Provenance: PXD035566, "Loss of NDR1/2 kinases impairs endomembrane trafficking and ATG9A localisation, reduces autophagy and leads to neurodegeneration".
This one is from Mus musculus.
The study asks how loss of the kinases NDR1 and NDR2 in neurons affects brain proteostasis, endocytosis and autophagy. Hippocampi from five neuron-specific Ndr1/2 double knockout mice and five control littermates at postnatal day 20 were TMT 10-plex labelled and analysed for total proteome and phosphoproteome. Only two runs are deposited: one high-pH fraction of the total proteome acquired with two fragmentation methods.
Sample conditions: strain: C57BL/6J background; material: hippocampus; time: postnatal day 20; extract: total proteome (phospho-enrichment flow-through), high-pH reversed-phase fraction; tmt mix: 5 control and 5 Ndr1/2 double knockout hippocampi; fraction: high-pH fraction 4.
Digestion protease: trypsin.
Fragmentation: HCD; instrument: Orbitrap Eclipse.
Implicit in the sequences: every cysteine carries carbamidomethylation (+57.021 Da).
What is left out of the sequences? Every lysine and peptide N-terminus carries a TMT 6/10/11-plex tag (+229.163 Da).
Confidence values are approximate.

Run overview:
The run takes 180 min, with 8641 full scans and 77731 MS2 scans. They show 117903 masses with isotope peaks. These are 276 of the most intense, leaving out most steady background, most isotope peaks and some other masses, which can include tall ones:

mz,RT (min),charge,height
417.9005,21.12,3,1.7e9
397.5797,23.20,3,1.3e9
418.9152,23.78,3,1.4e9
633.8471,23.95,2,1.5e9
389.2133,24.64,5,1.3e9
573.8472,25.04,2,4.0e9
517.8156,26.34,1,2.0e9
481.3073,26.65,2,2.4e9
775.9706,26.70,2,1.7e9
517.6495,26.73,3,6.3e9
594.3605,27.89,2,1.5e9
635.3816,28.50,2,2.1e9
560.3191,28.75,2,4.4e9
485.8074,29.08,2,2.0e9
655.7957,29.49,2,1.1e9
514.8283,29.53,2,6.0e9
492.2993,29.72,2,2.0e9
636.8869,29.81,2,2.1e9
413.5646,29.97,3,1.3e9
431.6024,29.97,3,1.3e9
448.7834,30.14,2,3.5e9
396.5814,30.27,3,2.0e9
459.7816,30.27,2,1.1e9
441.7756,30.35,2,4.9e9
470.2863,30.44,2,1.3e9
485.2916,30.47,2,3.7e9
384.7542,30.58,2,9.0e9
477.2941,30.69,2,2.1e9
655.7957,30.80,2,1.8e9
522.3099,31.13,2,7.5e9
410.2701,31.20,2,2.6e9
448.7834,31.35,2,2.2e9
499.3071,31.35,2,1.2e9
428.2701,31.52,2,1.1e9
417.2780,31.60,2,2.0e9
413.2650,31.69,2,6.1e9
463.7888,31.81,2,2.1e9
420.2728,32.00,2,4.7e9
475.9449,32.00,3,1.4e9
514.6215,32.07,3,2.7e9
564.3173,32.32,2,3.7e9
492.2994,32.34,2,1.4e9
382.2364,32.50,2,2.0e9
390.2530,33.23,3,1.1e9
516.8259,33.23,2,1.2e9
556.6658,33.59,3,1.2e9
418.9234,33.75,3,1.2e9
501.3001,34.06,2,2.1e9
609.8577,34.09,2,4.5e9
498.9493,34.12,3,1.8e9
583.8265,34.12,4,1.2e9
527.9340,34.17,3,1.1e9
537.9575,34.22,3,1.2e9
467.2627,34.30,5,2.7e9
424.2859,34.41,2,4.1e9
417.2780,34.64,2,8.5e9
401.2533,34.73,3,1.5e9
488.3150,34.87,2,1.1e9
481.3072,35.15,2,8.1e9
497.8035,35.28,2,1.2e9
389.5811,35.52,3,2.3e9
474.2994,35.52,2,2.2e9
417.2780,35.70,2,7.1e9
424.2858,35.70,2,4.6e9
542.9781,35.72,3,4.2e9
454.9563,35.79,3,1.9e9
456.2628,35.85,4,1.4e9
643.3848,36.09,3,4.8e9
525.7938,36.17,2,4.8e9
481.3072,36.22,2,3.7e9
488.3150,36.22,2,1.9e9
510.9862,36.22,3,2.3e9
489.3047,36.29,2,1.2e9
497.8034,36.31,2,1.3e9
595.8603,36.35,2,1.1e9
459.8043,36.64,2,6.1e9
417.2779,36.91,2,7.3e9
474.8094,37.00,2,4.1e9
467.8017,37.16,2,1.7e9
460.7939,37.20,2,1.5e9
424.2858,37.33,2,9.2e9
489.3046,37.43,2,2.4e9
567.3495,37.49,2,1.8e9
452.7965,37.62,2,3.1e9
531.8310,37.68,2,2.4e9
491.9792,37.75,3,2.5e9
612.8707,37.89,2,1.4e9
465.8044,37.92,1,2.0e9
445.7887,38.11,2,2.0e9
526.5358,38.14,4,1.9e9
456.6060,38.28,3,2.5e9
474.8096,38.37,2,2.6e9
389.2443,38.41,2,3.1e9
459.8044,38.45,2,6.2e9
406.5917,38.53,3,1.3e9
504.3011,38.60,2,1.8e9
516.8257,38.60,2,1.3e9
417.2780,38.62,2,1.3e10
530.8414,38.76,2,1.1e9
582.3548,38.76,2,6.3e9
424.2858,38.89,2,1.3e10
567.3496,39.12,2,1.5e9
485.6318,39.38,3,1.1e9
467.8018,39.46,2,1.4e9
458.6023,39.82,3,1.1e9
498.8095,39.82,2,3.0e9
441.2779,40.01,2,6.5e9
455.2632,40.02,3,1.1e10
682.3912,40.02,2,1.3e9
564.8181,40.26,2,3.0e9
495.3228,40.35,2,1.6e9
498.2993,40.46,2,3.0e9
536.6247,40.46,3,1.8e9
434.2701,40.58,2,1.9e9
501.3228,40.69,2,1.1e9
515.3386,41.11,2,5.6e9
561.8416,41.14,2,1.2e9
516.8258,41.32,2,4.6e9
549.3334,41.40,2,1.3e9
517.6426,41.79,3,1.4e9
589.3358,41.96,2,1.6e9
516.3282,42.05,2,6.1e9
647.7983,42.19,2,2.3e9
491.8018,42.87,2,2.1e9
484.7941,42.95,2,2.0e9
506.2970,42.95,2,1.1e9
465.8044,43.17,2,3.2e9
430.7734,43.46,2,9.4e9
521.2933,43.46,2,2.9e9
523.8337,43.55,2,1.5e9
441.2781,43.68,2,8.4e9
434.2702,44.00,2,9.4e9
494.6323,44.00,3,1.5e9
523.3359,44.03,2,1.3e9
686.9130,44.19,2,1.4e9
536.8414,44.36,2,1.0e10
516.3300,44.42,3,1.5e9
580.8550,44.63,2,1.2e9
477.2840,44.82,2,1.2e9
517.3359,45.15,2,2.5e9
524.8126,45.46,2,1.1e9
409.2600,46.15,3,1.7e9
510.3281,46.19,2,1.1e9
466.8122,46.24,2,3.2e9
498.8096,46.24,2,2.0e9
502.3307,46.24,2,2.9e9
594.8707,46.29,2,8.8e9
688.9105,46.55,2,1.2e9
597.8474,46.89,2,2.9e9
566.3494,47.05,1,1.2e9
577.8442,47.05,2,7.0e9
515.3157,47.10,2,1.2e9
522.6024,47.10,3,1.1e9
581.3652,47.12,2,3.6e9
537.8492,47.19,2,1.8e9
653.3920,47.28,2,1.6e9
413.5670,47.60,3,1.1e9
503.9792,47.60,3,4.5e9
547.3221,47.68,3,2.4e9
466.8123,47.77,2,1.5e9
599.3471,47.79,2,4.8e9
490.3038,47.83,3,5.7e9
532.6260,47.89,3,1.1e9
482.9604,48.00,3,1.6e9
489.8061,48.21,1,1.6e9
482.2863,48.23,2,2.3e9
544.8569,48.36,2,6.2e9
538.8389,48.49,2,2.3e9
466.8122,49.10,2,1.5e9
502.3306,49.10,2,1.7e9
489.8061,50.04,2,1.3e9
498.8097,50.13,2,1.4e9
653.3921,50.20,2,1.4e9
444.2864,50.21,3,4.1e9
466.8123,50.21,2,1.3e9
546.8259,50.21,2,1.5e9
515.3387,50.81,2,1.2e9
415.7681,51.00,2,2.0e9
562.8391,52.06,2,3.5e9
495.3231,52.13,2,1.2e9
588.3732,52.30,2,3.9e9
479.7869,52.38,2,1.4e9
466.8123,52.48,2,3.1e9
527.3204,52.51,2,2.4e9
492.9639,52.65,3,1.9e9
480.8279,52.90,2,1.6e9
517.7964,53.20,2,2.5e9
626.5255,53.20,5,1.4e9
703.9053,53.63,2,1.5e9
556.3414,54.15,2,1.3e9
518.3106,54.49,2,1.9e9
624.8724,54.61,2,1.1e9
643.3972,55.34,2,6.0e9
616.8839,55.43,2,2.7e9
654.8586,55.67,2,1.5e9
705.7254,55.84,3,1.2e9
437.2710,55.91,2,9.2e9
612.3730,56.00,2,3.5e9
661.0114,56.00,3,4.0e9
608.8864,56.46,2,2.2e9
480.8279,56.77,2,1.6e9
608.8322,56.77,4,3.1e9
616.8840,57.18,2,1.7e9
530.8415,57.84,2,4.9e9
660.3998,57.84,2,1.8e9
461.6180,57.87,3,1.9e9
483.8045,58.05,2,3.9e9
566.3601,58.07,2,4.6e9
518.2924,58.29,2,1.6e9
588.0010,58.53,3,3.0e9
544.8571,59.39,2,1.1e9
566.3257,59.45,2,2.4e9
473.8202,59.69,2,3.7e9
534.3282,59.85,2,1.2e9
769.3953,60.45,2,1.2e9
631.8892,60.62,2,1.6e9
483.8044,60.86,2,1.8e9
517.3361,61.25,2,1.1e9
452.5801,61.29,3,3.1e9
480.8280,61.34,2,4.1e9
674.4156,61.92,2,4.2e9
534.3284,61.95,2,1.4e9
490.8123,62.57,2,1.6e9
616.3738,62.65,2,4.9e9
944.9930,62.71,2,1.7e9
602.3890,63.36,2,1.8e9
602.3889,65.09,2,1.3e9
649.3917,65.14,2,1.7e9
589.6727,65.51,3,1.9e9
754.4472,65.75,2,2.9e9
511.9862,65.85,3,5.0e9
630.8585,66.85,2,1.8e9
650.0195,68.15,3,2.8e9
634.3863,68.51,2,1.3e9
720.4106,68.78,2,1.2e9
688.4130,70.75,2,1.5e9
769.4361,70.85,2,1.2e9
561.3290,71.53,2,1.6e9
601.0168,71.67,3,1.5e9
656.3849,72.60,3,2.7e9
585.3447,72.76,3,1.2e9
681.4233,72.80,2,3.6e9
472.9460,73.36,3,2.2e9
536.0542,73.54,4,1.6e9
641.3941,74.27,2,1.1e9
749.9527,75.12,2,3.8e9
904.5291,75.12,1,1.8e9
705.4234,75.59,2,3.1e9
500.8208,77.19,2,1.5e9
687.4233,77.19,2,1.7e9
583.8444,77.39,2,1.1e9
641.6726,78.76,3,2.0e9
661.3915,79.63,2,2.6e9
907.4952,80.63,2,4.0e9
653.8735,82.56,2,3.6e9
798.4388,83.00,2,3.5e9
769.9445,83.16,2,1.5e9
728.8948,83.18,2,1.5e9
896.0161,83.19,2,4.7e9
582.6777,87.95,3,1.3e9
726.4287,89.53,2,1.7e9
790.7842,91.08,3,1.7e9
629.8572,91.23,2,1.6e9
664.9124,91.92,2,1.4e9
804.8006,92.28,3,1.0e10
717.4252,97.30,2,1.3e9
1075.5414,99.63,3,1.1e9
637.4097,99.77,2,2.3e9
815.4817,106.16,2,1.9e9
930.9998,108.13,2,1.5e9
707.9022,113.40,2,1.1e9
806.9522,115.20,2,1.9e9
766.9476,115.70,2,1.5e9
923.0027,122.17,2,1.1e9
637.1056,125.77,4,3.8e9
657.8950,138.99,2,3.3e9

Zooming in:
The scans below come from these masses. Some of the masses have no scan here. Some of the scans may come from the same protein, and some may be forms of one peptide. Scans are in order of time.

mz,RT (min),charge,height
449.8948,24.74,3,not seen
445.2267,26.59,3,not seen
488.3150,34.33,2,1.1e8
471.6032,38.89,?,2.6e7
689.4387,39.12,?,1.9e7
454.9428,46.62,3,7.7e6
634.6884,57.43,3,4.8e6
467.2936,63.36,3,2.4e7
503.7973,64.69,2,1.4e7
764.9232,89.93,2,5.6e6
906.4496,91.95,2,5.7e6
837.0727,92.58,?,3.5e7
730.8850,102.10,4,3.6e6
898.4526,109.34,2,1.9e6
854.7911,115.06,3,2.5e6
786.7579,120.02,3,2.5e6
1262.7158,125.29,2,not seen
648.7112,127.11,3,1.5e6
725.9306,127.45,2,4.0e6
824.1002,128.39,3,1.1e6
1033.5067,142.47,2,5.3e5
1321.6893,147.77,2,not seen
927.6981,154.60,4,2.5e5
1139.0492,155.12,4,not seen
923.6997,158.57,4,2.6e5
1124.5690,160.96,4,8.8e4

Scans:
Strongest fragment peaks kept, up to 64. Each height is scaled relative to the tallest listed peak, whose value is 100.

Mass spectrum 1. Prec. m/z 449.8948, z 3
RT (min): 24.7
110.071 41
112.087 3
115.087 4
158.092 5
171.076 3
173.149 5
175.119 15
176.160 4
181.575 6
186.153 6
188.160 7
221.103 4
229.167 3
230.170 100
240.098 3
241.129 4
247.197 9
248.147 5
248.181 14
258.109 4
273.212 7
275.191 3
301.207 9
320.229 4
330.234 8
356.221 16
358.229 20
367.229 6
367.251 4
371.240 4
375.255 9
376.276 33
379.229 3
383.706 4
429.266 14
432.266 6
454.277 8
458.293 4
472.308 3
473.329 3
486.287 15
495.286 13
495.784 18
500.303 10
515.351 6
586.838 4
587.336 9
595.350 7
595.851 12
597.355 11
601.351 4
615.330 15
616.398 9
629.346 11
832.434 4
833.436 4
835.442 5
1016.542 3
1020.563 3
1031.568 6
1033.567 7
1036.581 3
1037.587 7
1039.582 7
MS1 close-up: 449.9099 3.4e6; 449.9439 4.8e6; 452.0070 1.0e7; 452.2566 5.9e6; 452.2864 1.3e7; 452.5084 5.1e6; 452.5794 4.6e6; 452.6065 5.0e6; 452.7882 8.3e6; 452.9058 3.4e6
Rank 1: AQAEHM(ox)LM(ox)R [confident, 99%]
Protein: 1-phosphatidylinositol 4,5-bisphosphate phosphodiesterase gamma-1 (Plcg1, Q62077)
Ion assignments: 230.170 [whole tag], 110.071 [immonium H], 175.119 [y1], 429.266 [b2], 629.346 [b4], 500.303 [b3], 301.207 [b1], 273.212 [a1], 158.092 [y1-17], 601.351 [a4], 371.240 [y3-64], 383.706 [b5^2], 112.087 [immonium R-17], 472.308 [a3]

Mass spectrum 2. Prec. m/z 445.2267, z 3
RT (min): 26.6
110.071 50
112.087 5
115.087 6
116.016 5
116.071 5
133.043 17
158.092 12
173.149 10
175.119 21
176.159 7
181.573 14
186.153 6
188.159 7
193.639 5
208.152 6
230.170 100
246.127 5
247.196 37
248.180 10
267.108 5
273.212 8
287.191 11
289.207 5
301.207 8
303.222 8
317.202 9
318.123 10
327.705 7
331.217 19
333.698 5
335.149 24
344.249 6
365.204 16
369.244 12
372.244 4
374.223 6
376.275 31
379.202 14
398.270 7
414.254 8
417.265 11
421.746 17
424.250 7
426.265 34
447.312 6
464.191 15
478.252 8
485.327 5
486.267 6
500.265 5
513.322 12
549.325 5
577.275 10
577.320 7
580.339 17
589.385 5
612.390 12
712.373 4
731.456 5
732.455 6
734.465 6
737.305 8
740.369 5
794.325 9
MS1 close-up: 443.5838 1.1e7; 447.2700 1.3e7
Rank 1: RGPGCLECR [confident, 99%]
Protein: IQ motif and SEC7 domain-containing protein 2 (Iqsec2, Q5DU25)
Ion assignments: 230.170 [whole tag], 426.265 [b2-17], 335.149 [y2], 175.119 [y1], 580.339 [b4-17], 133.043 [immonium C(cam)], 464.191 [y3], 379.202 [b5^2], 158.092 [y1-17], 318.123 [y2-17], 577.275 [y4], 794.325 [y6], 737.305 [y5], 112.087 [immonium R-17], 500.265 [b7^2], 193.639 [b1^2], 740.369 [b5-17]

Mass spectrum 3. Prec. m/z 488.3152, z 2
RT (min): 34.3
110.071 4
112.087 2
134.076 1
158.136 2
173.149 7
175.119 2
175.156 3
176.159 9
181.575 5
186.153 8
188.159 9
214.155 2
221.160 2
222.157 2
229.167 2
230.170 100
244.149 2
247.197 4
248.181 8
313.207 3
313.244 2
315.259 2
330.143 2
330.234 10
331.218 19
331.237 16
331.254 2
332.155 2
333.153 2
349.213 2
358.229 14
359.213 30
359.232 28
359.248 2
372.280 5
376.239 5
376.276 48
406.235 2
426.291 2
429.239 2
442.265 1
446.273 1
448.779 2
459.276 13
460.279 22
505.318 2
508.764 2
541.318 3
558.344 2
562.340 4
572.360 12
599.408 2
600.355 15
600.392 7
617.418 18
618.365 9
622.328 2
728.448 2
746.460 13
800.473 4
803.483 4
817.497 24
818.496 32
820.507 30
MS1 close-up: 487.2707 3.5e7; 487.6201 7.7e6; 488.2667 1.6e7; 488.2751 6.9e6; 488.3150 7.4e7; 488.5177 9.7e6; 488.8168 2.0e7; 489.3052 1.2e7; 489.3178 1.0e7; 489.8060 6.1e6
Rank 1: no peptide assigned

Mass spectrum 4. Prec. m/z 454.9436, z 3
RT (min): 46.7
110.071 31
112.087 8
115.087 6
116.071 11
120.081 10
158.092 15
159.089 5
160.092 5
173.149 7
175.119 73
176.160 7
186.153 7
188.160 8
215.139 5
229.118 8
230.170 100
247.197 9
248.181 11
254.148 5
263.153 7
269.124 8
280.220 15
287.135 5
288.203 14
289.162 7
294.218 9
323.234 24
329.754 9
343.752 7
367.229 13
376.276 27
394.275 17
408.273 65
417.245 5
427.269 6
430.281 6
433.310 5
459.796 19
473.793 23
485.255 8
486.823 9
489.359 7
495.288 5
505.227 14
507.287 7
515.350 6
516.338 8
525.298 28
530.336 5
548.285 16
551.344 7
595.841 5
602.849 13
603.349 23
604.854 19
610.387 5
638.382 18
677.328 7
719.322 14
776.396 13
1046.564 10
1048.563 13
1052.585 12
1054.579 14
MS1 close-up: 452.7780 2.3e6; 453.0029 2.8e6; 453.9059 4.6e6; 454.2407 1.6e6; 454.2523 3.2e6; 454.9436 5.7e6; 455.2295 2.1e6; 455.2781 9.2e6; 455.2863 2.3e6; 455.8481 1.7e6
Rank 1: KVEMLER [confident, 99%]
Protein: IQ motif and SEC7 domain-containing protein 2 (Iqsec2, Q5DU25)
Ion assignments: 230.170 [whole tag], 175.119 [y1], 408.273 [b3^2], 473.793 [b4^2], 548.285 [y4], 158.092 [y1-17], 776.396 [y6], 294.218 [b1^2], 112.087 [immonium R-17], 343.752 [b2^2], 677.328 [y5], 287.135 [y2-17], 417.245 [y3], 530.336 [b5^2]

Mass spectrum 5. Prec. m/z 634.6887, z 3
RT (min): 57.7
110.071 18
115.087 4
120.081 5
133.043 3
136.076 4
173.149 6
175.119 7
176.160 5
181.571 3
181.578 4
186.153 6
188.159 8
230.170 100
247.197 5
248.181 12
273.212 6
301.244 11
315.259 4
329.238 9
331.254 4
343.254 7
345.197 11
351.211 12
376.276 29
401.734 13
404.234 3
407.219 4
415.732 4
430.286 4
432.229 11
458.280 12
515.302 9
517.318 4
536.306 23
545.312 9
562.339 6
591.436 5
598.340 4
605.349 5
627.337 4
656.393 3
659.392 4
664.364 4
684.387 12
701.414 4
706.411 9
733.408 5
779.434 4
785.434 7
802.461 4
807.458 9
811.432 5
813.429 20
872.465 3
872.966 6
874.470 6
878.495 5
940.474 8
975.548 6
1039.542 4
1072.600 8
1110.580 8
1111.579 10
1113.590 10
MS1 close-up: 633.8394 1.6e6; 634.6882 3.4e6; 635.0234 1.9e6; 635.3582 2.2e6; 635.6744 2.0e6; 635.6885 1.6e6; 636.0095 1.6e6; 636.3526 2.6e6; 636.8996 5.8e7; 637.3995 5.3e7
Rank 1: DSLREPPATGLCK [confident, 99%]
Protein: IQ motif and SEC7 domain-containing protein 2 (Iqsec2, Q5DU25)
Ion assignments: 230.170 [whole tag], 376.276 [y1], 536.306 [y2], 813.429 [b5-17], 684.387 [b4-17], 351.211 [b4^2], 345.197 [b1], 432.229 [b2], 545.312 [b3], 807.458 [y5], 706.411 [y4], 1072.600 [y8], 975.548 [y7], 878.495 [y6], 517.318 [a3], 407.219 [b5-17^2], 627.337 [b10^2], 415.732 [b5^2], 779.434 [y12^2], 701.414 [b4], 133.043 [immonium C(cam)], 404.234 [y5^2]

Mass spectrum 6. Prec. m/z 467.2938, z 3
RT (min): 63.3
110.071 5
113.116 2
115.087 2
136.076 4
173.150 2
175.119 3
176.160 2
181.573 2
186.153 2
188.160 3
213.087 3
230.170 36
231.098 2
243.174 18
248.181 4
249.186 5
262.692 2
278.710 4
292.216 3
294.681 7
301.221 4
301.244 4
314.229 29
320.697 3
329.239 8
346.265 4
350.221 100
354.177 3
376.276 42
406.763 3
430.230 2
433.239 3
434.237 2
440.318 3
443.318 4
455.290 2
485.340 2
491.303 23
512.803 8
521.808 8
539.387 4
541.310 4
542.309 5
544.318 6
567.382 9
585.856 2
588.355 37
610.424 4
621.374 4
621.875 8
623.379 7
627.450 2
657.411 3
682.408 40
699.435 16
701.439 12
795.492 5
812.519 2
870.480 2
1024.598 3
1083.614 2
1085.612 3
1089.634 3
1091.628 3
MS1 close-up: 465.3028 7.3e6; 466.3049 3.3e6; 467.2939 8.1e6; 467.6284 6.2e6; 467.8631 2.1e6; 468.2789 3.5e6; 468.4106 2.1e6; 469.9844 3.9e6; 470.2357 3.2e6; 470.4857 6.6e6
Rank 1: VRVDLPDK [confident, 99%]
Protein: Ubiquitin-conjugating enzyme E2 H (Ube2h, P62257)
Ion assignments: 350.221 [b4^2], 376.276 [y1], 682.408 [b4-17], 588.355 [y3], 230.170 [whole tag], 491.303 [y2], 243.174 [b2^2], 699.435 [b4], 701.439 [y4], 567.382 [b3-17], 329.239 [b1], 512.803 [b7^2], 294.681 [y3^2], 795.492 [b5-17], 301.244 [a1], 406.763 [b5^2], 1024.598 [b7], 213.087 [internal-PD], 812.519 [b5], 485.340 [b2], 455.290 [b6^2]

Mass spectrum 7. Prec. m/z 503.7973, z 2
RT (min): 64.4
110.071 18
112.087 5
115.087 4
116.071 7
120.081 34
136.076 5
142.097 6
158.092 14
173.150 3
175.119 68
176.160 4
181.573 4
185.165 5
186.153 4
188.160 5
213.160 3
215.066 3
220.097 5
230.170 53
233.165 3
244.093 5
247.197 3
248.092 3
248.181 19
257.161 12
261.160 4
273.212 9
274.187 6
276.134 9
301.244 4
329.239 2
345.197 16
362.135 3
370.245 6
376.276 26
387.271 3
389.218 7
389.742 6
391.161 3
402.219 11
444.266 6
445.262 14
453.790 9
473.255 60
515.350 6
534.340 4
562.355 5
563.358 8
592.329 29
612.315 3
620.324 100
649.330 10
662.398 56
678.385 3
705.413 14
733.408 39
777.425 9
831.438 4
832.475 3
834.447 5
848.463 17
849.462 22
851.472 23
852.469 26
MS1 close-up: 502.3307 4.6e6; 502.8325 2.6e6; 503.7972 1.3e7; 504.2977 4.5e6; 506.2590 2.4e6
Rank 1: DGAFLVR [confident, 99%]
Protein: 1-phosphatidylinositol 4,5-bisphosphate phosphodiesterase gamma-1 (Plcg1, Q62077)
Ion assignments: 620.324 [b4], 175.119 [y1], 473.255 [b3], 662.398 [y6], 230.170 [whole tag], 733.408 [b5], 120.081 [immonium F], 592.329 [a4], 345.197 [b1], 445.262 [a3], 158.092 [y1-17], 705.413 [a5], 257.161 [y2-17], 402.219 [b2], 276.134 [internal-GAF], 389.218 [internal-GAFL], 274.187 [y2], 370.245 [y3-17], 112.087 [immonium R-17], 185.165 [internal-LV-28], 261.160 [internal-FL], 534.340 [y4], 213.160 [internal-LV], 233.165 [internal-FL-28], 832.475 [b6], 387.271 [y3]

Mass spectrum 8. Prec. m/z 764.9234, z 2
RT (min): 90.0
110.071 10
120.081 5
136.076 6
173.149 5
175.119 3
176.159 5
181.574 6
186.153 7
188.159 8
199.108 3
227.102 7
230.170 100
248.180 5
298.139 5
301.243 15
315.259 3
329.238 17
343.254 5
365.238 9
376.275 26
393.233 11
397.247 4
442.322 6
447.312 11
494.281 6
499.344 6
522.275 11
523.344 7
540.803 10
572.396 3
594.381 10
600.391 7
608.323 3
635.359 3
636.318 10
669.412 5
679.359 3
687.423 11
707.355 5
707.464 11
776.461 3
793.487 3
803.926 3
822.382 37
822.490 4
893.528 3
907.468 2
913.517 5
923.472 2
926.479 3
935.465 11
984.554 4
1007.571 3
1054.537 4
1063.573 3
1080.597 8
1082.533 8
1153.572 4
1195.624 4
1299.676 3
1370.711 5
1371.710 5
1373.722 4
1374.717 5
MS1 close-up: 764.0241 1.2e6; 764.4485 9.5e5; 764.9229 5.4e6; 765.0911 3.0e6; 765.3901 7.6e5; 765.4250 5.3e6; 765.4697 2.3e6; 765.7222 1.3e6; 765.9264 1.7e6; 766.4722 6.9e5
Rank 1: YENADLFAK [confident, 99%]
Protein: Protein diaphanous homolog 2 (Diaph2, O70566)
Ion assignments: 230.170 [whole tag], 822.382 [b5], 376.275 [y1], 707.464 [y4], 935.465 [b6], 393.233 [b1], 522.275 [b2], 447.312 [y2], 636.318 [b3], 594.381 [y3], 365.238 [a1], 1082.533 [b7], 494.281 [a2], 136.076 [immonium Y], 707.355 [b4], 120.081 [immonium F], 1153.572 [b8], 822.490 [y5], 1054.537 [a7], 608.323 [a3], 679.359 [a4], 1007.571 [y7], 893.528 [y6], 907.468 [a6]

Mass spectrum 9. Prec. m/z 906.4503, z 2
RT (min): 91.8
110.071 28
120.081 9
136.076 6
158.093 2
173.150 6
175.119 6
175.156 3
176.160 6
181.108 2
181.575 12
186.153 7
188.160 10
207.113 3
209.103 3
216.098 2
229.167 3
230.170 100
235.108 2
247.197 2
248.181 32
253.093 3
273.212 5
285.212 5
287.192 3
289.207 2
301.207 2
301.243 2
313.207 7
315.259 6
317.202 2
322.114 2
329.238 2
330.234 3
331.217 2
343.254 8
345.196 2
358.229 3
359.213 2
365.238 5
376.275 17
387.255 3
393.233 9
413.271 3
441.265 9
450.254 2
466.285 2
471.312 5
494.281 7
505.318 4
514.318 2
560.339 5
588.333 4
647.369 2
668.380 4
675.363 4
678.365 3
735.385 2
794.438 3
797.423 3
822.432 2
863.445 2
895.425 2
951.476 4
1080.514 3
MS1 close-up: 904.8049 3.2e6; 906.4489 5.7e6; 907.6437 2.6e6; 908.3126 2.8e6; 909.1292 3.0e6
Rank 1: M(ox)QFSFEEYEK [probable, 90%]
Protein: IQ motif and SEC7 domain-containing protein 2 (Iqsec2, Q5DU25)
Ion assignments: 230.170 [whole tag], 376.275 [y1], 120.081 [immonium F], 441.265 [b2-64], 136.076 [immonium Y], 675.363 [b4-64], 505.318 [y2], 951.476 [b6-64], 668.380 [y3], 588.333 [b3-64], 1080.514 [b7-64], 797.423 [y4], 822.432 [b5-64]

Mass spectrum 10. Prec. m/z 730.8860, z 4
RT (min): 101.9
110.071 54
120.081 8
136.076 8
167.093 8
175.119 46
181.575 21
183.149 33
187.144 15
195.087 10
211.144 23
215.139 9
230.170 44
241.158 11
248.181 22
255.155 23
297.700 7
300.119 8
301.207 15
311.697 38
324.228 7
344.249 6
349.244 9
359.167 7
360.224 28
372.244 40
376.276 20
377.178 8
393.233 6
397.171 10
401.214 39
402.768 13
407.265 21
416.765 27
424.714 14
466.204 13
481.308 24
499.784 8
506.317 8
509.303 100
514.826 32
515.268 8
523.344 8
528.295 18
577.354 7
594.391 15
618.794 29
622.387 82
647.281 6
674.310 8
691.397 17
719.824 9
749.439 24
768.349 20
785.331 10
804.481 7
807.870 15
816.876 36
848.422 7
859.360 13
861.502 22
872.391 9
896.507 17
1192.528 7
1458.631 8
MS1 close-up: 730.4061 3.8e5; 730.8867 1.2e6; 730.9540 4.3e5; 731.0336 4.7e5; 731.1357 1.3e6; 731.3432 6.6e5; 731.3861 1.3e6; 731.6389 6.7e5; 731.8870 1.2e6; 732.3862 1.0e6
Rank 1: AAHLPLLTIEPPSDSSVDLSDRSDR [confident, 99%]
Protein: IQ motif and SEC7 domain-containing protein 2 (Iqsec2, Q5DU25)
Ion assignments: 509.303 [b3], 622.387 [b4], 110.071 [immonium H], 175.119 [y1], 230.170 [whole tag], 372.244 [b2], 311.697 [b4^2], 816.876 [y15^2], 183.149 [internal-LP-28], 514.826 [b8-18^2], 618.794 [y11^2], 360.224 [b5^2], 416.765 [b6^2], 481.308 [a3], 211.144 [internal-LP], 255.155 [b3^2], 768.349 [y14^2], 807.870 [y15-18^2], 594.391 [a4], 301.207 [b1], 187.144 [internal-LT-28], 424.714 [y7^2], 397.171 [internal-PPSD], 872.391 [y16-18^2], 719.824 [y13^2], 215.139 [internal-LT], 515.268 [y4-18], 300.119 [internal-PSD], 377.178 [y3], 324.228 [internal-LPL], 848.422 [y7], 359.167 [y3-18], 344.249 [a2]

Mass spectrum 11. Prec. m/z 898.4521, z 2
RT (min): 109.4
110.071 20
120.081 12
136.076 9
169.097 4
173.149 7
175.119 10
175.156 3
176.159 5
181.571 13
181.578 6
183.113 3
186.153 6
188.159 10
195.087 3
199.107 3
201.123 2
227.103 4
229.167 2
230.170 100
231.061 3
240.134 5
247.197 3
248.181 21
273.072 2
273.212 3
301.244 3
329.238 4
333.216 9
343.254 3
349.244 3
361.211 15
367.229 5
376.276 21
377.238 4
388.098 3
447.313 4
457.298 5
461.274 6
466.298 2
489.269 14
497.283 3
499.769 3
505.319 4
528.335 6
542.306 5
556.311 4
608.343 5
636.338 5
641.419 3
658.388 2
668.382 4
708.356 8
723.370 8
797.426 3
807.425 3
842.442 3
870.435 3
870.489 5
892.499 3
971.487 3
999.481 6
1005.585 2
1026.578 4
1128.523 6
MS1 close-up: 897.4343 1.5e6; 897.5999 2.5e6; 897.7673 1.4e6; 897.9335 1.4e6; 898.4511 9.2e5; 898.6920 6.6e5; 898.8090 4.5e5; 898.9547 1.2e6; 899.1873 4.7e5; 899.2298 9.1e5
Against scan 9, this peptide measures about 16.00 Da lighter. The peaks in common include scan 9's y1, y2, y3 and y4.
Rank 1: MQFSFEEYEK [confident, 99%]
Protein: IQ motif and SEC7 domain-containing protein 2 (Iqsec2, Q5DU25)
Ion assignments: 230.170 [whole tag], 376.276 [y1], 361.211 [b1], 489.269 [b2], 120.081 [immonium F], 333.216 [a1], 136.076 [immonium Y], 723.370 [b4], 461.274 [a2], 1128.523 [b7], 999.481 [b6], 608.343 [a3], 636.338 [b3], 668.382 [y3], 505.319 [y2], 797.426 [y4], 842.442 [a5], 870.435 [b5], 971.487 [a6]

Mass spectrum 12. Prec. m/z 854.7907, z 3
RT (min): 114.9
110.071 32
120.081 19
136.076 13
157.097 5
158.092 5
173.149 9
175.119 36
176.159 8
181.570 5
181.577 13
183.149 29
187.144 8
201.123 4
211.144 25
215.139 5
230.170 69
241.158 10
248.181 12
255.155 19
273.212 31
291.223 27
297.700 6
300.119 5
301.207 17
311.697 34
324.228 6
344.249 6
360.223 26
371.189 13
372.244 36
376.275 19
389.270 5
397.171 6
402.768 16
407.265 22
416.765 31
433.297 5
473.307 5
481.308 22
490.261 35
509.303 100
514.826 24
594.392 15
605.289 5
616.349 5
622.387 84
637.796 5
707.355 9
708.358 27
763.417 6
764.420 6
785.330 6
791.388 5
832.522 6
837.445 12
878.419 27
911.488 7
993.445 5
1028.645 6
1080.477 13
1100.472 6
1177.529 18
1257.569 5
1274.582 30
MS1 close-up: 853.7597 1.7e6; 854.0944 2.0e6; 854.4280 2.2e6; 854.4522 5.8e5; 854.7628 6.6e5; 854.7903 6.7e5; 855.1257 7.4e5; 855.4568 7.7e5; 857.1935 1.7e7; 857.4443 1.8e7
Against scan 10, the neutral mass is about 358.16 Da lighter. The peaks in common include that scan's b2, b3, b3^2, b4, b4^2, b5^2, b6^2 and y1. Moved by the same mass, divided by the ion's charge: that scan's y7 to 490.261 (y4 here), y15^2 to 637.796 (y12^2 here).
Rank 1: AAHLPLLTIEPPSDSSVDLSDR [confident, 99%]
Protein: IQ motif and SEC7 domain-containing protein 2 (Iqsec2, Q5DU25)
Ion assignments: 509.303 [b3], 622.387 [b4], 230.170 [whole tag], 372.244 [b2], 175.119 [y1], 490.261 [y4], 311.697 [b4^2], 110.071 [immonium H], 273.212 [a1], 416.765 [b6^2], 1274.582 [y12], 183.149 [internal-LP-28], 878.419 [y8], 360.223 [b5^2], 211.144 [internal-LP], 514.826 [b8-18^2], 481.308 [a3], 255.155 [b3^2], 1177.529 [y11], 301.207 [b1], 594.392 [a4], 1080.477 [y10], 187.144 [internal-LT-28], 344.249 [a2], 832.522 [b6], 324.228 [internal-LPL], 1028.645 [b8-18], 397.171 [internal-PPSD], 300.119 [internal-PSD], 1257.569 [y12-17], 637.796 [y12^2], 993.445 [y9], 605.289 [y5], 791.388 [y7], 215.139 [internal-LT], 158.092 [y1-17], 473.307 [b7^2], 201.123 [internal-LS]

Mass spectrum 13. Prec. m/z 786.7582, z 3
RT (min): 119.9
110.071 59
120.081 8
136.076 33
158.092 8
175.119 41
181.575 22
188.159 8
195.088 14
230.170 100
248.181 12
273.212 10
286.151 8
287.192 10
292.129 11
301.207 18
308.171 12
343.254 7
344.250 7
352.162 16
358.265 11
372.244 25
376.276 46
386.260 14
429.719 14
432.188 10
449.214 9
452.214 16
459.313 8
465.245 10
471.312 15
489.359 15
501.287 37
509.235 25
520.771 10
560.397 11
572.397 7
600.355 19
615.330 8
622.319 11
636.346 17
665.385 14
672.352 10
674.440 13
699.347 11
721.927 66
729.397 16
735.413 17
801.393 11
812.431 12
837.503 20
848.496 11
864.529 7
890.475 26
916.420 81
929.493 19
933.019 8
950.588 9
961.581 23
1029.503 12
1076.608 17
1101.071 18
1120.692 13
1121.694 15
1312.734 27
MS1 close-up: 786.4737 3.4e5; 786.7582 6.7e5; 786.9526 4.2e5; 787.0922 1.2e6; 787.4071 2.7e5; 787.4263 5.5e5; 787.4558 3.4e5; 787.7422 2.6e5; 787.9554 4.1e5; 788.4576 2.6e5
Rank 1: GVDNGEDIPRDLLVGIYQR [confident, 99%]
Protein: IQ motif and SEC7 domain-containing protein 2 (Iqsec2, Q5DU25)
Ion assignments: 230.170 [whole tag], 916.420 [b7], 721.927 [y12^2], 175.119 [y1], 501.287 [b3], 136.076 [immonium Y], 1312.734 [y11-17], 890.475 [b15^2], 961.581 [y8], 929.493 [y16^2], 636.346 [y5], 1076.608 [y9], 735.413 [y6], 386.260 [b2], 665.385 [y11^2], 1029.503 [b8], 812.431 [b13^2], 801.393 [b6], 358.265 [a2], 699.347 [b11^2], 292.129 [internal-YQ], 848.496 [y7], 287.192 [b1], 672.352 [b5], 449.214 [y3-17], 286.151 [y2-17], 615.330 [b4], 158.092 [y1-17]

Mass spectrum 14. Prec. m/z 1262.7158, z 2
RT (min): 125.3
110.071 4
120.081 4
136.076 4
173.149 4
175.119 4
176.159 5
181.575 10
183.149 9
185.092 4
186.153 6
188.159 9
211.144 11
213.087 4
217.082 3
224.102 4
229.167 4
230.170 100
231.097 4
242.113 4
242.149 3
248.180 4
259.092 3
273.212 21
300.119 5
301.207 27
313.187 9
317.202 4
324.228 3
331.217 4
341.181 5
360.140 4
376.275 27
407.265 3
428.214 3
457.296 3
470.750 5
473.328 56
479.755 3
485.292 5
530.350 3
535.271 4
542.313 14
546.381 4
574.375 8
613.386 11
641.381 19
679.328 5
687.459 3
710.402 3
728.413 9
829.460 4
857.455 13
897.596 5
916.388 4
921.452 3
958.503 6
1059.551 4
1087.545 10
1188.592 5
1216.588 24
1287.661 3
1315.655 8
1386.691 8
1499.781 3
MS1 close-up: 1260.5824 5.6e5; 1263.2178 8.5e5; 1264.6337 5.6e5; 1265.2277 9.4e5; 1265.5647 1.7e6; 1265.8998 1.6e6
Rank 1: APSGVSETEEVALQPLLTPK [confident, 99%]
Protein: Palmitoyltransferase ZDHHC5 (Zdhhc5, Q8VDZ4)
Ion assignments: 230.170 [whole tag], 473.328 [y2], 301.207 [b1], 376.275 [y1], 1216.588 [b10], 273.212 [a1], 641.381 [b5], 542.313 [b4], 857.455 [b7], 211.144 [internal-PL], 613.386 [a5], 1087.545 [b9], 313.187 [internal-ALQ], 183.149 [internal-PL-28], 728.413 [b6], 1315.655 [b11], 1386.691 [b12], 574.375 [y3], 958.503 [b8], 1188.592 [a10], 897.596 [y6], 485.292 [b3], 341.181 [internal-PSGV], 242.113 [internal-PSG], 360.140 [internal-ETE], 213.087 [internal-ET-18], 829.460 [a7], 231.097 [internal-ET], 224.102 [internal-PSG-18], 185.092 [internal-PS], 1059.551 [a9], 259.092 [internal-EE], 687.459 [y4], 1287.661 [a11], 324.228 [internal-PLL], 457.296 [a3], 428.214 [internal-PSGVS], 1499.781 [b13], 710.402 [b6-18], 217.082 [internal-SE], 242.149 [internal-LQ]

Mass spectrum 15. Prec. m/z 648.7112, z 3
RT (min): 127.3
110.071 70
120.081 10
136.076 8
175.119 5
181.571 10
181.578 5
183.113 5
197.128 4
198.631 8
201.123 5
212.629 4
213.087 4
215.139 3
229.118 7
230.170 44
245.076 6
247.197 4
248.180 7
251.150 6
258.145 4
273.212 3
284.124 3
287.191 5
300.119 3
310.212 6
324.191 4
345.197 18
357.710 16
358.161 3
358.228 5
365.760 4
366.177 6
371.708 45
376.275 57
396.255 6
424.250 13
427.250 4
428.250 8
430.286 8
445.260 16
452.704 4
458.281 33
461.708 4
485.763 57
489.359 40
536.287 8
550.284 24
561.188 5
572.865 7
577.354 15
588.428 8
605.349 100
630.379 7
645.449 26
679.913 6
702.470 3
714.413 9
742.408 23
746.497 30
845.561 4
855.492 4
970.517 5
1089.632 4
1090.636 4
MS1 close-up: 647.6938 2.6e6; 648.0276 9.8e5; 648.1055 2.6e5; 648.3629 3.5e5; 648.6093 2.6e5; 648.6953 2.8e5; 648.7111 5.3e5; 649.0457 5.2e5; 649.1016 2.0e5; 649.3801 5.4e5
Rank 1: DLFHLDEVTGVIK [confident, 99%]
Protein: Protocadherin-20 (Pcdh20, Q8BIZ0)
Ion assignments: 605.349 [b3], 110.071 [immonium H], 485.763 [b6^2], 376.275 [y1], 371.708 [b4^2], 230.170 [whole tag], 489.359 [y2], 458.281 [b2], 746.497 [y5], 645.449 [y4], 550.284 [b7^2], 742.408 [b4], 345.197 [b1], 577.354 [a3], 120.081 [immonium F], 714.413 [a4], 588.428 [y3], 428.250 [b5^2], 430.286 [a2], 229.118 [internal-LD], 251.150 [internal-HL], 366.177 [internal-HLD], 245.076 [internal-DE], 201.123 [internal-VT], 970.517 [b6], 183.113 [internal-VT-18], 845.561 [y6], 855.492 [b5], 1090.636 [y8 M+1], 1089.632 [y8], 258.145 [internal-VTG], 358.161 [internal-LDE]

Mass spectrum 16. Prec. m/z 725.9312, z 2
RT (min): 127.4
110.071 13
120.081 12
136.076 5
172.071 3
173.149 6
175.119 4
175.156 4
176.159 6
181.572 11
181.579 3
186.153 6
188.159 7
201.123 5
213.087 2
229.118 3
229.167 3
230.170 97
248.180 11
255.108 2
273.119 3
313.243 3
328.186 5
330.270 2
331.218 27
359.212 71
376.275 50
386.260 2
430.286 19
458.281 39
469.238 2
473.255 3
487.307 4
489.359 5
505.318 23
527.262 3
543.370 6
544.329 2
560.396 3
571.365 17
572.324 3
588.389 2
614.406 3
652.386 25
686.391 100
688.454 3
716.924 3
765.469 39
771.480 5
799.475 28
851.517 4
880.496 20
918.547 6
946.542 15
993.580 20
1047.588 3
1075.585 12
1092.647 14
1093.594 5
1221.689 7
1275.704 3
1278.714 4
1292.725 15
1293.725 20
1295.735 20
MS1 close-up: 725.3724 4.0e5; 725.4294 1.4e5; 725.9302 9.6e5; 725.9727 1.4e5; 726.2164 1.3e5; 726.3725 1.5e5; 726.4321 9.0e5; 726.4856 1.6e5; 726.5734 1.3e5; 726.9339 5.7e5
Rank 1: EVLDLFEK [confident, 99%]
Protein: Protein diaphanous homolog 2 (Diaph2, O70566)
Ion assignments: 686.391 [b4], 230.170 [whole tag], 359.212 [b1], 376.275 [y1], 458.281 [b2], 765.469 [y4], 799.475 [b5], 331.218 [a1], 652.386 [y3], 505.318 [y2], 880.496 [y5], 993.580 [y6], 430.286 [a2], 571.365 [b3], 946.542 [b6], 1092.647 [y7], 120.081 [immonium F], 1075.585 [b7], 918.547 [a6], 543.370 [a3], 328.186 [internal-VLD], 771.480 [a5], 201.123 [internal-LD-28], 487.307 [y2-18], 716.924 [precursor-18^2], 229.118 [internal-LD], 1047.588 [a7]

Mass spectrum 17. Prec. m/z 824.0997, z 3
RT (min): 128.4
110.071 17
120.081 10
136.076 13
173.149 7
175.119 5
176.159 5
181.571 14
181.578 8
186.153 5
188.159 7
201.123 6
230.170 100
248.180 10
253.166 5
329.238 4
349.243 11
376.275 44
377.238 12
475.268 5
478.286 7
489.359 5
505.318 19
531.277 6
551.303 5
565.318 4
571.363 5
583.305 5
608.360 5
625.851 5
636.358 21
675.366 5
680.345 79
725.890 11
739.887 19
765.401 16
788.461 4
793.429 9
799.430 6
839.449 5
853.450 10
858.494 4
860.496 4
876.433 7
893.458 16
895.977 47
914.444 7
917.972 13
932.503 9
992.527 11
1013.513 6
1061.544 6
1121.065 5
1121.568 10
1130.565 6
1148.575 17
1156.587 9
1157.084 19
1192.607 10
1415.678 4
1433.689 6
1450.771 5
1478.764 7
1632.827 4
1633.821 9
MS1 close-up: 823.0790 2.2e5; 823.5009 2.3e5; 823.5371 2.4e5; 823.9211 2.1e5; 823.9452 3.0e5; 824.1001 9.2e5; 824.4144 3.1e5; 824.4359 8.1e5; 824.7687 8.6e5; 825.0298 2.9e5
Rank 1: FTSDLRESIAEVQEMEK [confident, 99%]
Protein: IQ motif and SEC7 domain-containing protein 2 (Iqsec2, Q5DU25)
Ion assignments: 230.170 [whole tag], 680.345 [b4], 895.977 [y13^2], 376.275 [y1], 636.358 [y3], 505.318 [y2], 739.887 [b11^2], 1148.575 [b8-17], 765.401 [y4], 893.458 [y5], 917.972 [b14^2], 377.238 [b1], 992.527 [y6], 349.243 [a1], 1121.568 [y7], 1192.607 [y8], 120.081 [immonium F], 853.450 [b13^2], 932.503 [b6-17], 793.429 [b5], 1478.764 [b11], 876.433 [y5-17], 478.286 [b2], 531.277 [b7-17^2], 1061.544 [b7-17], 201.123 [internal-SI], 1450.771 [a11], 583.305 [b8^2], 675.366 [b10^2], 253.166 [y2^2], 475.268 [b6^2], 565.318 [b3]

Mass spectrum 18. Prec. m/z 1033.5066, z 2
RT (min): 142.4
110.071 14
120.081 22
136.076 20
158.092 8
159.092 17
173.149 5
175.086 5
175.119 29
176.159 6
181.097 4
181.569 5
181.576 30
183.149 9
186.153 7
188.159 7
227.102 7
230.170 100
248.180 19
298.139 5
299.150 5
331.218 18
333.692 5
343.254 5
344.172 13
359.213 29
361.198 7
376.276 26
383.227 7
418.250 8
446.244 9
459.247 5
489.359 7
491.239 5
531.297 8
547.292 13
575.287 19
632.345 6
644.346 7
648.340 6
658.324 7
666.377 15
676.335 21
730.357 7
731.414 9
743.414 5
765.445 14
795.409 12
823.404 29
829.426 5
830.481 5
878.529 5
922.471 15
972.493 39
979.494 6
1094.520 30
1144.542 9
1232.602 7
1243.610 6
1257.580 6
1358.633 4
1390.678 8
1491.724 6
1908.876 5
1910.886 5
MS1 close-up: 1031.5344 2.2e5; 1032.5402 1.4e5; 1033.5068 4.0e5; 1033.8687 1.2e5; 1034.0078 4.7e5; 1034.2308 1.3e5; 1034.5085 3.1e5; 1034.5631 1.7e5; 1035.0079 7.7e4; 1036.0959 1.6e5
Rank 1: ESETFVGDYTLSFWR [confident, 99%]
Protein: 1-phosphatidylinositol 4,5-bisphosphate phosphodiesterase gamma-1 (Plcg1, Q62077)
Ion assignments: 230.170 [whole tag], 972.493 [y7], 1094.520 [b8], 175.119 [y1], 359.213 [b1], 823.404 [b5], 120.081 [immonium F], 676.335 [b4], 136.076 [immonium Y], 575.287 [b3], 331.218 [a1], 159.092 [immonium W], 922.471 [b6], 547.292 [a3], 344.172 [y2-17], 795.409 [a5], 446.244 [b2], 1144.542 [y9], 418.250 [a2], 1390.678 [y11], 158.092 [y1-17], 361.198 [y2], 658.324 [b4-18], 1491.724 [y12], 1243.610 [y10], 648.340 [a4], 979.494 [b7], 1257.580 [b9], 491.239 [y3-17], 1358.633 [b10]

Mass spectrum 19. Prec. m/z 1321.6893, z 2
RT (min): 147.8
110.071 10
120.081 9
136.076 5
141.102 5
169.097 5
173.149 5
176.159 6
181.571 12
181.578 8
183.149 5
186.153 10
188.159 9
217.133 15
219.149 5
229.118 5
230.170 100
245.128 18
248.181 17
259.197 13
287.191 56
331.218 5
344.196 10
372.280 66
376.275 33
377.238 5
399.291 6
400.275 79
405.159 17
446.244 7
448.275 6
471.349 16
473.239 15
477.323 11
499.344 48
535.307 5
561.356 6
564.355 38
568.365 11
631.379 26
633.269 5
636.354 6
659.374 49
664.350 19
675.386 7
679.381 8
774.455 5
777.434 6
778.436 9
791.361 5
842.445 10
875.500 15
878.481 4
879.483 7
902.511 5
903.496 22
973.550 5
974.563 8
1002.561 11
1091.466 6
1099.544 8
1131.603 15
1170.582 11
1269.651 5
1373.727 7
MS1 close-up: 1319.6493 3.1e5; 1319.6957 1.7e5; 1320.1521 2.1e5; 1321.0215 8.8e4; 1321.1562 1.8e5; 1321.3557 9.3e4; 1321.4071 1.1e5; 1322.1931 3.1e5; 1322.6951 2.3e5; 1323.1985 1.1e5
Rank 1: GIVCPFVEIEVAGAEYDSTK [confident, 99%]
Protein: 1-phosphatidylinositol 4,5-bisphosphate phosphodiesterase gamma-1 (Plcg1, Q62077)
Ion assignments: 230.170 [whole tag], 400.275 [b2], 372.280 [a2], 287.191 [b1], 659.374 [b4], 499.344 [b3], 564.355 [y3], 376.275 [y1], 631.379 [a4], 903.496 [b6], 245.128 [internal-PF], 405.159 [internal-CPF], 471.349 [a3], 875.500 [a6], 217.133 [internal-PF-28], 473.239 [internal-PFVE], 1131.603 [b8], 259.197 [a1], 477.323 [y2], 1002.561 [b7], 1170.582 [y9], 842.445 [y5], 344.196 [internal-PFV], 120.081 [immonium F], 974.563 [a7], 679.381 [y4], 1099.544 [y8], 1373.727 [b10], 229.118 [internal-VE], 1269.651 [y10], 136.076 [immonium Y]

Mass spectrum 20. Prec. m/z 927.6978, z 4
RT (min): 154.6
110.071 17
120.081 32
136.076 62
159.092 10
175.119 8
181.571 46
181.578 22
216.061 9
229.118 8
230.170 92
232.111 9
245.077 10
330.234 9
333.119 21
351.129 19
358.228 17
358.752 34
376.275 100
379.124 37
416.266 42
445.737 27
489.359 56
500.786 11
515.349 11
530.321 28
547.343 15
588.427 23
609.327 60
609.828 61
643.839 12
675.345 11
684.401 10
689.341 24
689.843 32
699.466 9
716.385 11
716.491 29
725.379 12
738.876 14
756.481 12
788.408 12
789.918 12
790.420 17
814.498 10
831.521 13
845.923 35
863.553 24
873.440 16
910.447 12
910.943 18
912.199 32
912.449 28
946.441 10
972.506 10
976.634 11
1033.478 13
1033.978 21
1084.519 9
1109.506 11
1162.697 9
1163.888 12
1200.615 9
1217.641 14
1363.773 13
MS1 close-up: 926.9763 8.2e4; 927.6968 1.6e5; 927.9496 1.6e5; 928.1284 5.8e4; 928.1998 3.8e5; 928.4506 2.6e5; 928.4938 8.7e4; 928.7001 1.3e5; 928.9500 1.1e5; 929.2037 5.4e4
Rank 1: QFNRDVLDCVVDEMDFSSM(ox)DLDDALRK [probable, 90%]; alternatively QFNRDVLDCVVDEM(ox)DFSSMDLDDALRK [unlikely, 5%]
Protein: IQ motif and SEC7 domain-containing protein 2 (Iqsec2, Q5DU25)
Ion assignments (best match): 376.275 [y1], 230.170 [whole tag], 609.828 [b8^2 M+1], 609.327 [b8^2], 416.266 [y5^2], 845.923 [b12^2], 358.752 [y4^2], 120.081 [immonium F], 689.843 [b9^2 M+1], 716.491 [y4], 530.321 [y7^2], 445.737 [b5^2], 689.341 [b9^2], 1033.978 [b15^2 M+1], 910.943 [b13^2 M+1], 358.228 [b1], 873.440 [b5-17], 1217.641 [b8], 738.876 [b10^2], 1033.478 [b15^2], 831.521 [y5], 788.408 [b11^2], 910.447 [b13^2], 515.349 [y2-17], 814.498 [y5-17], 972.506 [b6-17], 245.077 [internal-DE], 330.234 [a1], 1200.615 [b8-17], 699.466 [y4-17], 229.118 [internal-LD]

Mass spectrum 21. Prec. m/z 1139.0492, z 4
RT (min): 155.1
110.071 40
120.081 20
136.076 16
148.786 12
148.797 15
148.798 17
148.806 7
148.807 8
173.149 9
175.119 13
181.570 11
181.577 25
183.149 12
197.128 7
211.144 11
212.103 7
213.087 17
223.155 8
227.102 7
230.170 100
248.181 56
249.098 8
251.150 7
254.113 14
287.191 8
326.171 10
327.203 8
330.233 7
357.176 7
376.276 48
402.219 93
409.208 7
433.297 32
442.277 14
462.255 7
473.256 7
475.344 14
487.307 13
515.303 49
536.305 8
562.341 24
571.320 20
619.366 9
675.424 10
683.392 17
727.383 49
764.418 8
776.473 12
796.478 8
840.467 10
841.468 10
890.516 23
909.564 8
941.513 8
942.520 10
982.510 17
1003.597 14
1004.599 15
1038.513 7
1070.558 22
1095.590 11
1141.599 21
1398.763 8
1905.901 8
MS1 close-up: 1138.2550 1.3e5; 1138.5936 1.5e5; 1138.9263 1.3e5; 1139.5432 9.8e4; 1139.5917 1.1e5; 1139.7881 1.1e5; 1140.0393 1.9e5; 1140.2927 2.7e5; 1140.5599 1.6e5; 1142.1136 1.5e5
Rank 1: none found

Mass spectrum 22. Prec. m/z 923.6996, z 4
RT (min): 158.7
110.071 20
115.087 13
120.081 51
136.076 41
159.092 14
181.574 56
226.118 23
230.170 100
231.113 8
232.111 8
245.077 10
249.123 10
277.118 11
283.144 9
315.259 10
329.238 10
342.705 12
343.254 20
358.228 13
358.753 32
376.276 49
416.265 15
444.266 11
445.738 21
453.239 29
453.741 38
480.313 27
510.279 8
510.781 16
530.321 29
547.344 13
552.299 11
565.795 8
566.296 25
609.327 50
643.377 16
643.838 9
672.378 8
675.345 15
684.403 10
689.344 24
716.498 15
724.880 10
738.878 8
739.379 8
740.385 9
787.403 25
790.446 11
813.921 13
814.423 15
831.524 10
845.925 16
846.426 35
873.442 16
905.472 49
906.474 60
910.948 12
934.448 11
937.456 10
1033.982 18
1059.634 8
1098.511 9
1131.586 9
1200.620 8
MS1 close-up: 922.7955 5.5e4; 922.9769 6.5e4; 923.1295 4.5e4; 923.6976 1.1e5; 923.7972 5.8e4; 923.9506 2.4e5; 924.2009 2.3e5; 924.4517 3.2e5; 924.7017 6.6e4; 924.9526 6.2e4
Against scan 20, the neutral mass is about 15.99 Da lighter. Shared peaks include that scan's b10^2, b12^2, y1, y4, y4^2, y5, y5^2 and y7^2.
Rank 1: QFNRDVLDCVVDEMDFSSMDLDDALRK [probable, 90%]
Protein: IQ motif and SEC7 domain-containing protein 2 (Iqsec2, Q5DU25)
Ion assignments: 230.170 [whole tag], 120.081 [immonium F], 609.327 [b8^2], 376.276 [y1], 358.753 [y4^2], 530.321 [y7^2], 689.344 [b9^2], 445.738 [b5^2], 845.925 [b12^2], 873.442 [b5-17], 814.423 [y12^2 M+1], 416.265 [y5^2], 716.498 [y4], 813.921 [y12^2], 358.228 [b1], 831.524 [y5], 740.385 [y11^2], 1200.620 [b8-17], 739.379 [b10^2 M+1], 1059.634 [y7], 738.878 [b10^2]

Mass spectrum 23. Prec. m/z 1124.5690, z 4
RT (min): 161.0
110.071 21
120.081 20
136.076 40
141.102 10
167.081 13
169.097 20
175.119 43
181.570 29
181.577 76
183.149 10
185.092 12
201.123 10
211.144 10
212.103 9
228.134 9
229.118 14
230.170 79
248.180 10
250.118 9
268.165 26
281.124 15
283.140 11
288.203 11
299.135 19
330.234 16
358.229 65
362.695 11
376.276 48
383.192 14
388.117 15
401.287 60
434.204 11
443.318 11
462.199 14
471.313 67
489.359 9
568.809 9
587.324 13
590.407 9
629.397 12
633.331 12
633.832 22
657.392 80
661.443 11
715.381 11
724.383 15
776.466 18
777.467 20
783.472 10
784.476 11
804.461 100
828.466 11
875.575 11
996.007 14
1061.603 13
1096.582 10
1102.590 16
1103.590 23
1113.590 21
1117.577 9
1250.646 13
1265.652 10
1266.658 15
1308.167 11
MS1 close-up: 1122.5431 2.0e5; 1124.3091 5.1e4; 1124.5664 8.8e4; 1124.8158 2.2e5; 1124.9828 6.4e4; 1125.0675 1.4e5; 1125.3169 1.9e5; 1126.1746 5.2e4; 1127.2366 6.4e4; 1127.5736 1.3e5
Rank 1: QLWFPSNYVEEM(ox)INPAVLEPEREHLDENSPLGDLLR [probable, 90%]
Protein: 1-phosphatidylinositol 4,5-bisphosphate phosphodiesterase gamma-1 (Plcg1, Q62077)
Ion assignments: 804.461 [b4], 657.392 [b3], 230.170 [whole tag], 471.313 [b2], 358.229 [b1], 401.287 [y3], 175.119 [y1], 136.076 [immonium Y], 268.165 [internal-PAV], 110.071 [immonium H], 1113.590 [y10], 120.081 [immonium F], 169.097 [internal-PA], 299.135 [internal-PSN], 776.466 [a4], 1102.590 [b7], 330.234 [a1], 281.124 [internal-PSN-18], 1266.658 [b8 M+1], 462.199 [internal-PSNY], 383.192 [internal-PLGD], 229.118 [internal-VE], 167.081 [internal-PS-18], 185.092 [internal-PS], 629.397 [a3], 283.140 [internal-NPA], 288.203 [y2], 443.318 [a2], 783.472 [y7], 183.149 [internal-PL-28], 201.123 [internal-VE-28], 1265.652 [b8], 141.102 [internal-PA-28], 211.144 [internal-PL], 212.103 [internal-NP], 228.134 [internal-IN]

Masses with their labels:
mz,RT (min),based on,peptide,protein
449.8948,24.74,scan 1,AQAEHM(ox)LM(ox)R,Plcg1
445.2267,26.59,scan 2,RGPGCLECR,Iqsec2
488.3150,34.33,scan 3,not assigned,-
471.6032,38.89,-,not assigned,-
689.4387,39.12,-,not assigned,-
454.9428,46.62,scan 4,KVEMLER,Iqsec2
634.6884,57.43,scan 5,DSLREPPATGLCK,Iqsec2
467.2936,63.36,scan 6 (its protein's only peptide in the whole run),VRVDLPDK,Ube2h (rests on one peptide)
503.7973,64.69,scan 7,DGAFLVR,Plcg1
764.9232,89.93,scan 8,YENADLFAK,Diaph2
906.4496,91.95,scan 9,M(ox)QFSFEEYEK,Iqsec2
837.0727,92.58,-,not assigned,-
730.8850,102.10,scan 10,AAHLPLLTIEPPSDSSVDLSDRSDR,Iqsec2
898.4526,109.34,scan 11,MQFSFEEYEK,Iqsec2
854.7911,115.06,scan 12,AAHLPLLTIEPPSDSSVDLSDR,Iqsec2
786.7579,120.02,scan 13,GVDNGEDIPRDLLVGIYQR,Iqsec2
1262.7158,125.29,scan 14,APSGVSETEEVALQPLLTPK,Zdhhc5
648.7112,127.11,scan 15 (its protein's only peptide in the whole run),DLFHLDEVTGVIK,Pcdh20 (rests on one peptide)
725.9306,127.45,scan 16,EVLDLFEK,Diaph2
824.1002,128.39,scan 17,FTSDLRESIAEVQEMEK,Iqsec2
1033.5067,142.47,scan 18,ESETFVGDYTLSFWR,Plcg1
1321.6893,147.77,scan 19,GIVCPFVEIEVAGAEYDSTK,Plcg1
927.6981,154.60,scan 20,QFNRDVLDCVVDEMDFSSM(ox)DLDDALRK (site uncertain),Iqsec2
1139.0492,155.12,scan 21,not assigned,-
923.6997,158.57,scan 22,QFNRDVLDCVVDEMDFSSMDLDDALRK,Iqsec2
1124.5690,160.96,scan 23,QLWFPSNYVEEM(ox)INPAVLEPEREHLDENSPLGDLLR,Plcg1

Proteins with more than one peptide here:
- Scans 1, 7, 18, 19 and 23: 5 peptides of 1-phosphatidylinositol 4,5-bisphosphate phosphodiesterase gamma-1 (Plcg1, Q62077). These scans cover residues 587-601, 676-684, 688-694, 838-873 and 1106-1125 of its 1302 residues.
- Scans 2, 4, 5, 9, 10, 11, 12, 13, 17, 20 and 22: 9 peptides of IQ motif and SEC7 domain-containing protein 2 (Iqsec2, Q5DU25). These scans cover residues 323-329, 380-389, 564-572, 578-602, 709-721, 803-829, 907-925 and 1062-1078 of its 1478 residues.
- Scans 8 and 16: 2 peptides of Protein diaphanous homolog 2 (Diaph2, O70566). These scans cover residues 97-104 and 662-670 of its 1098 residues.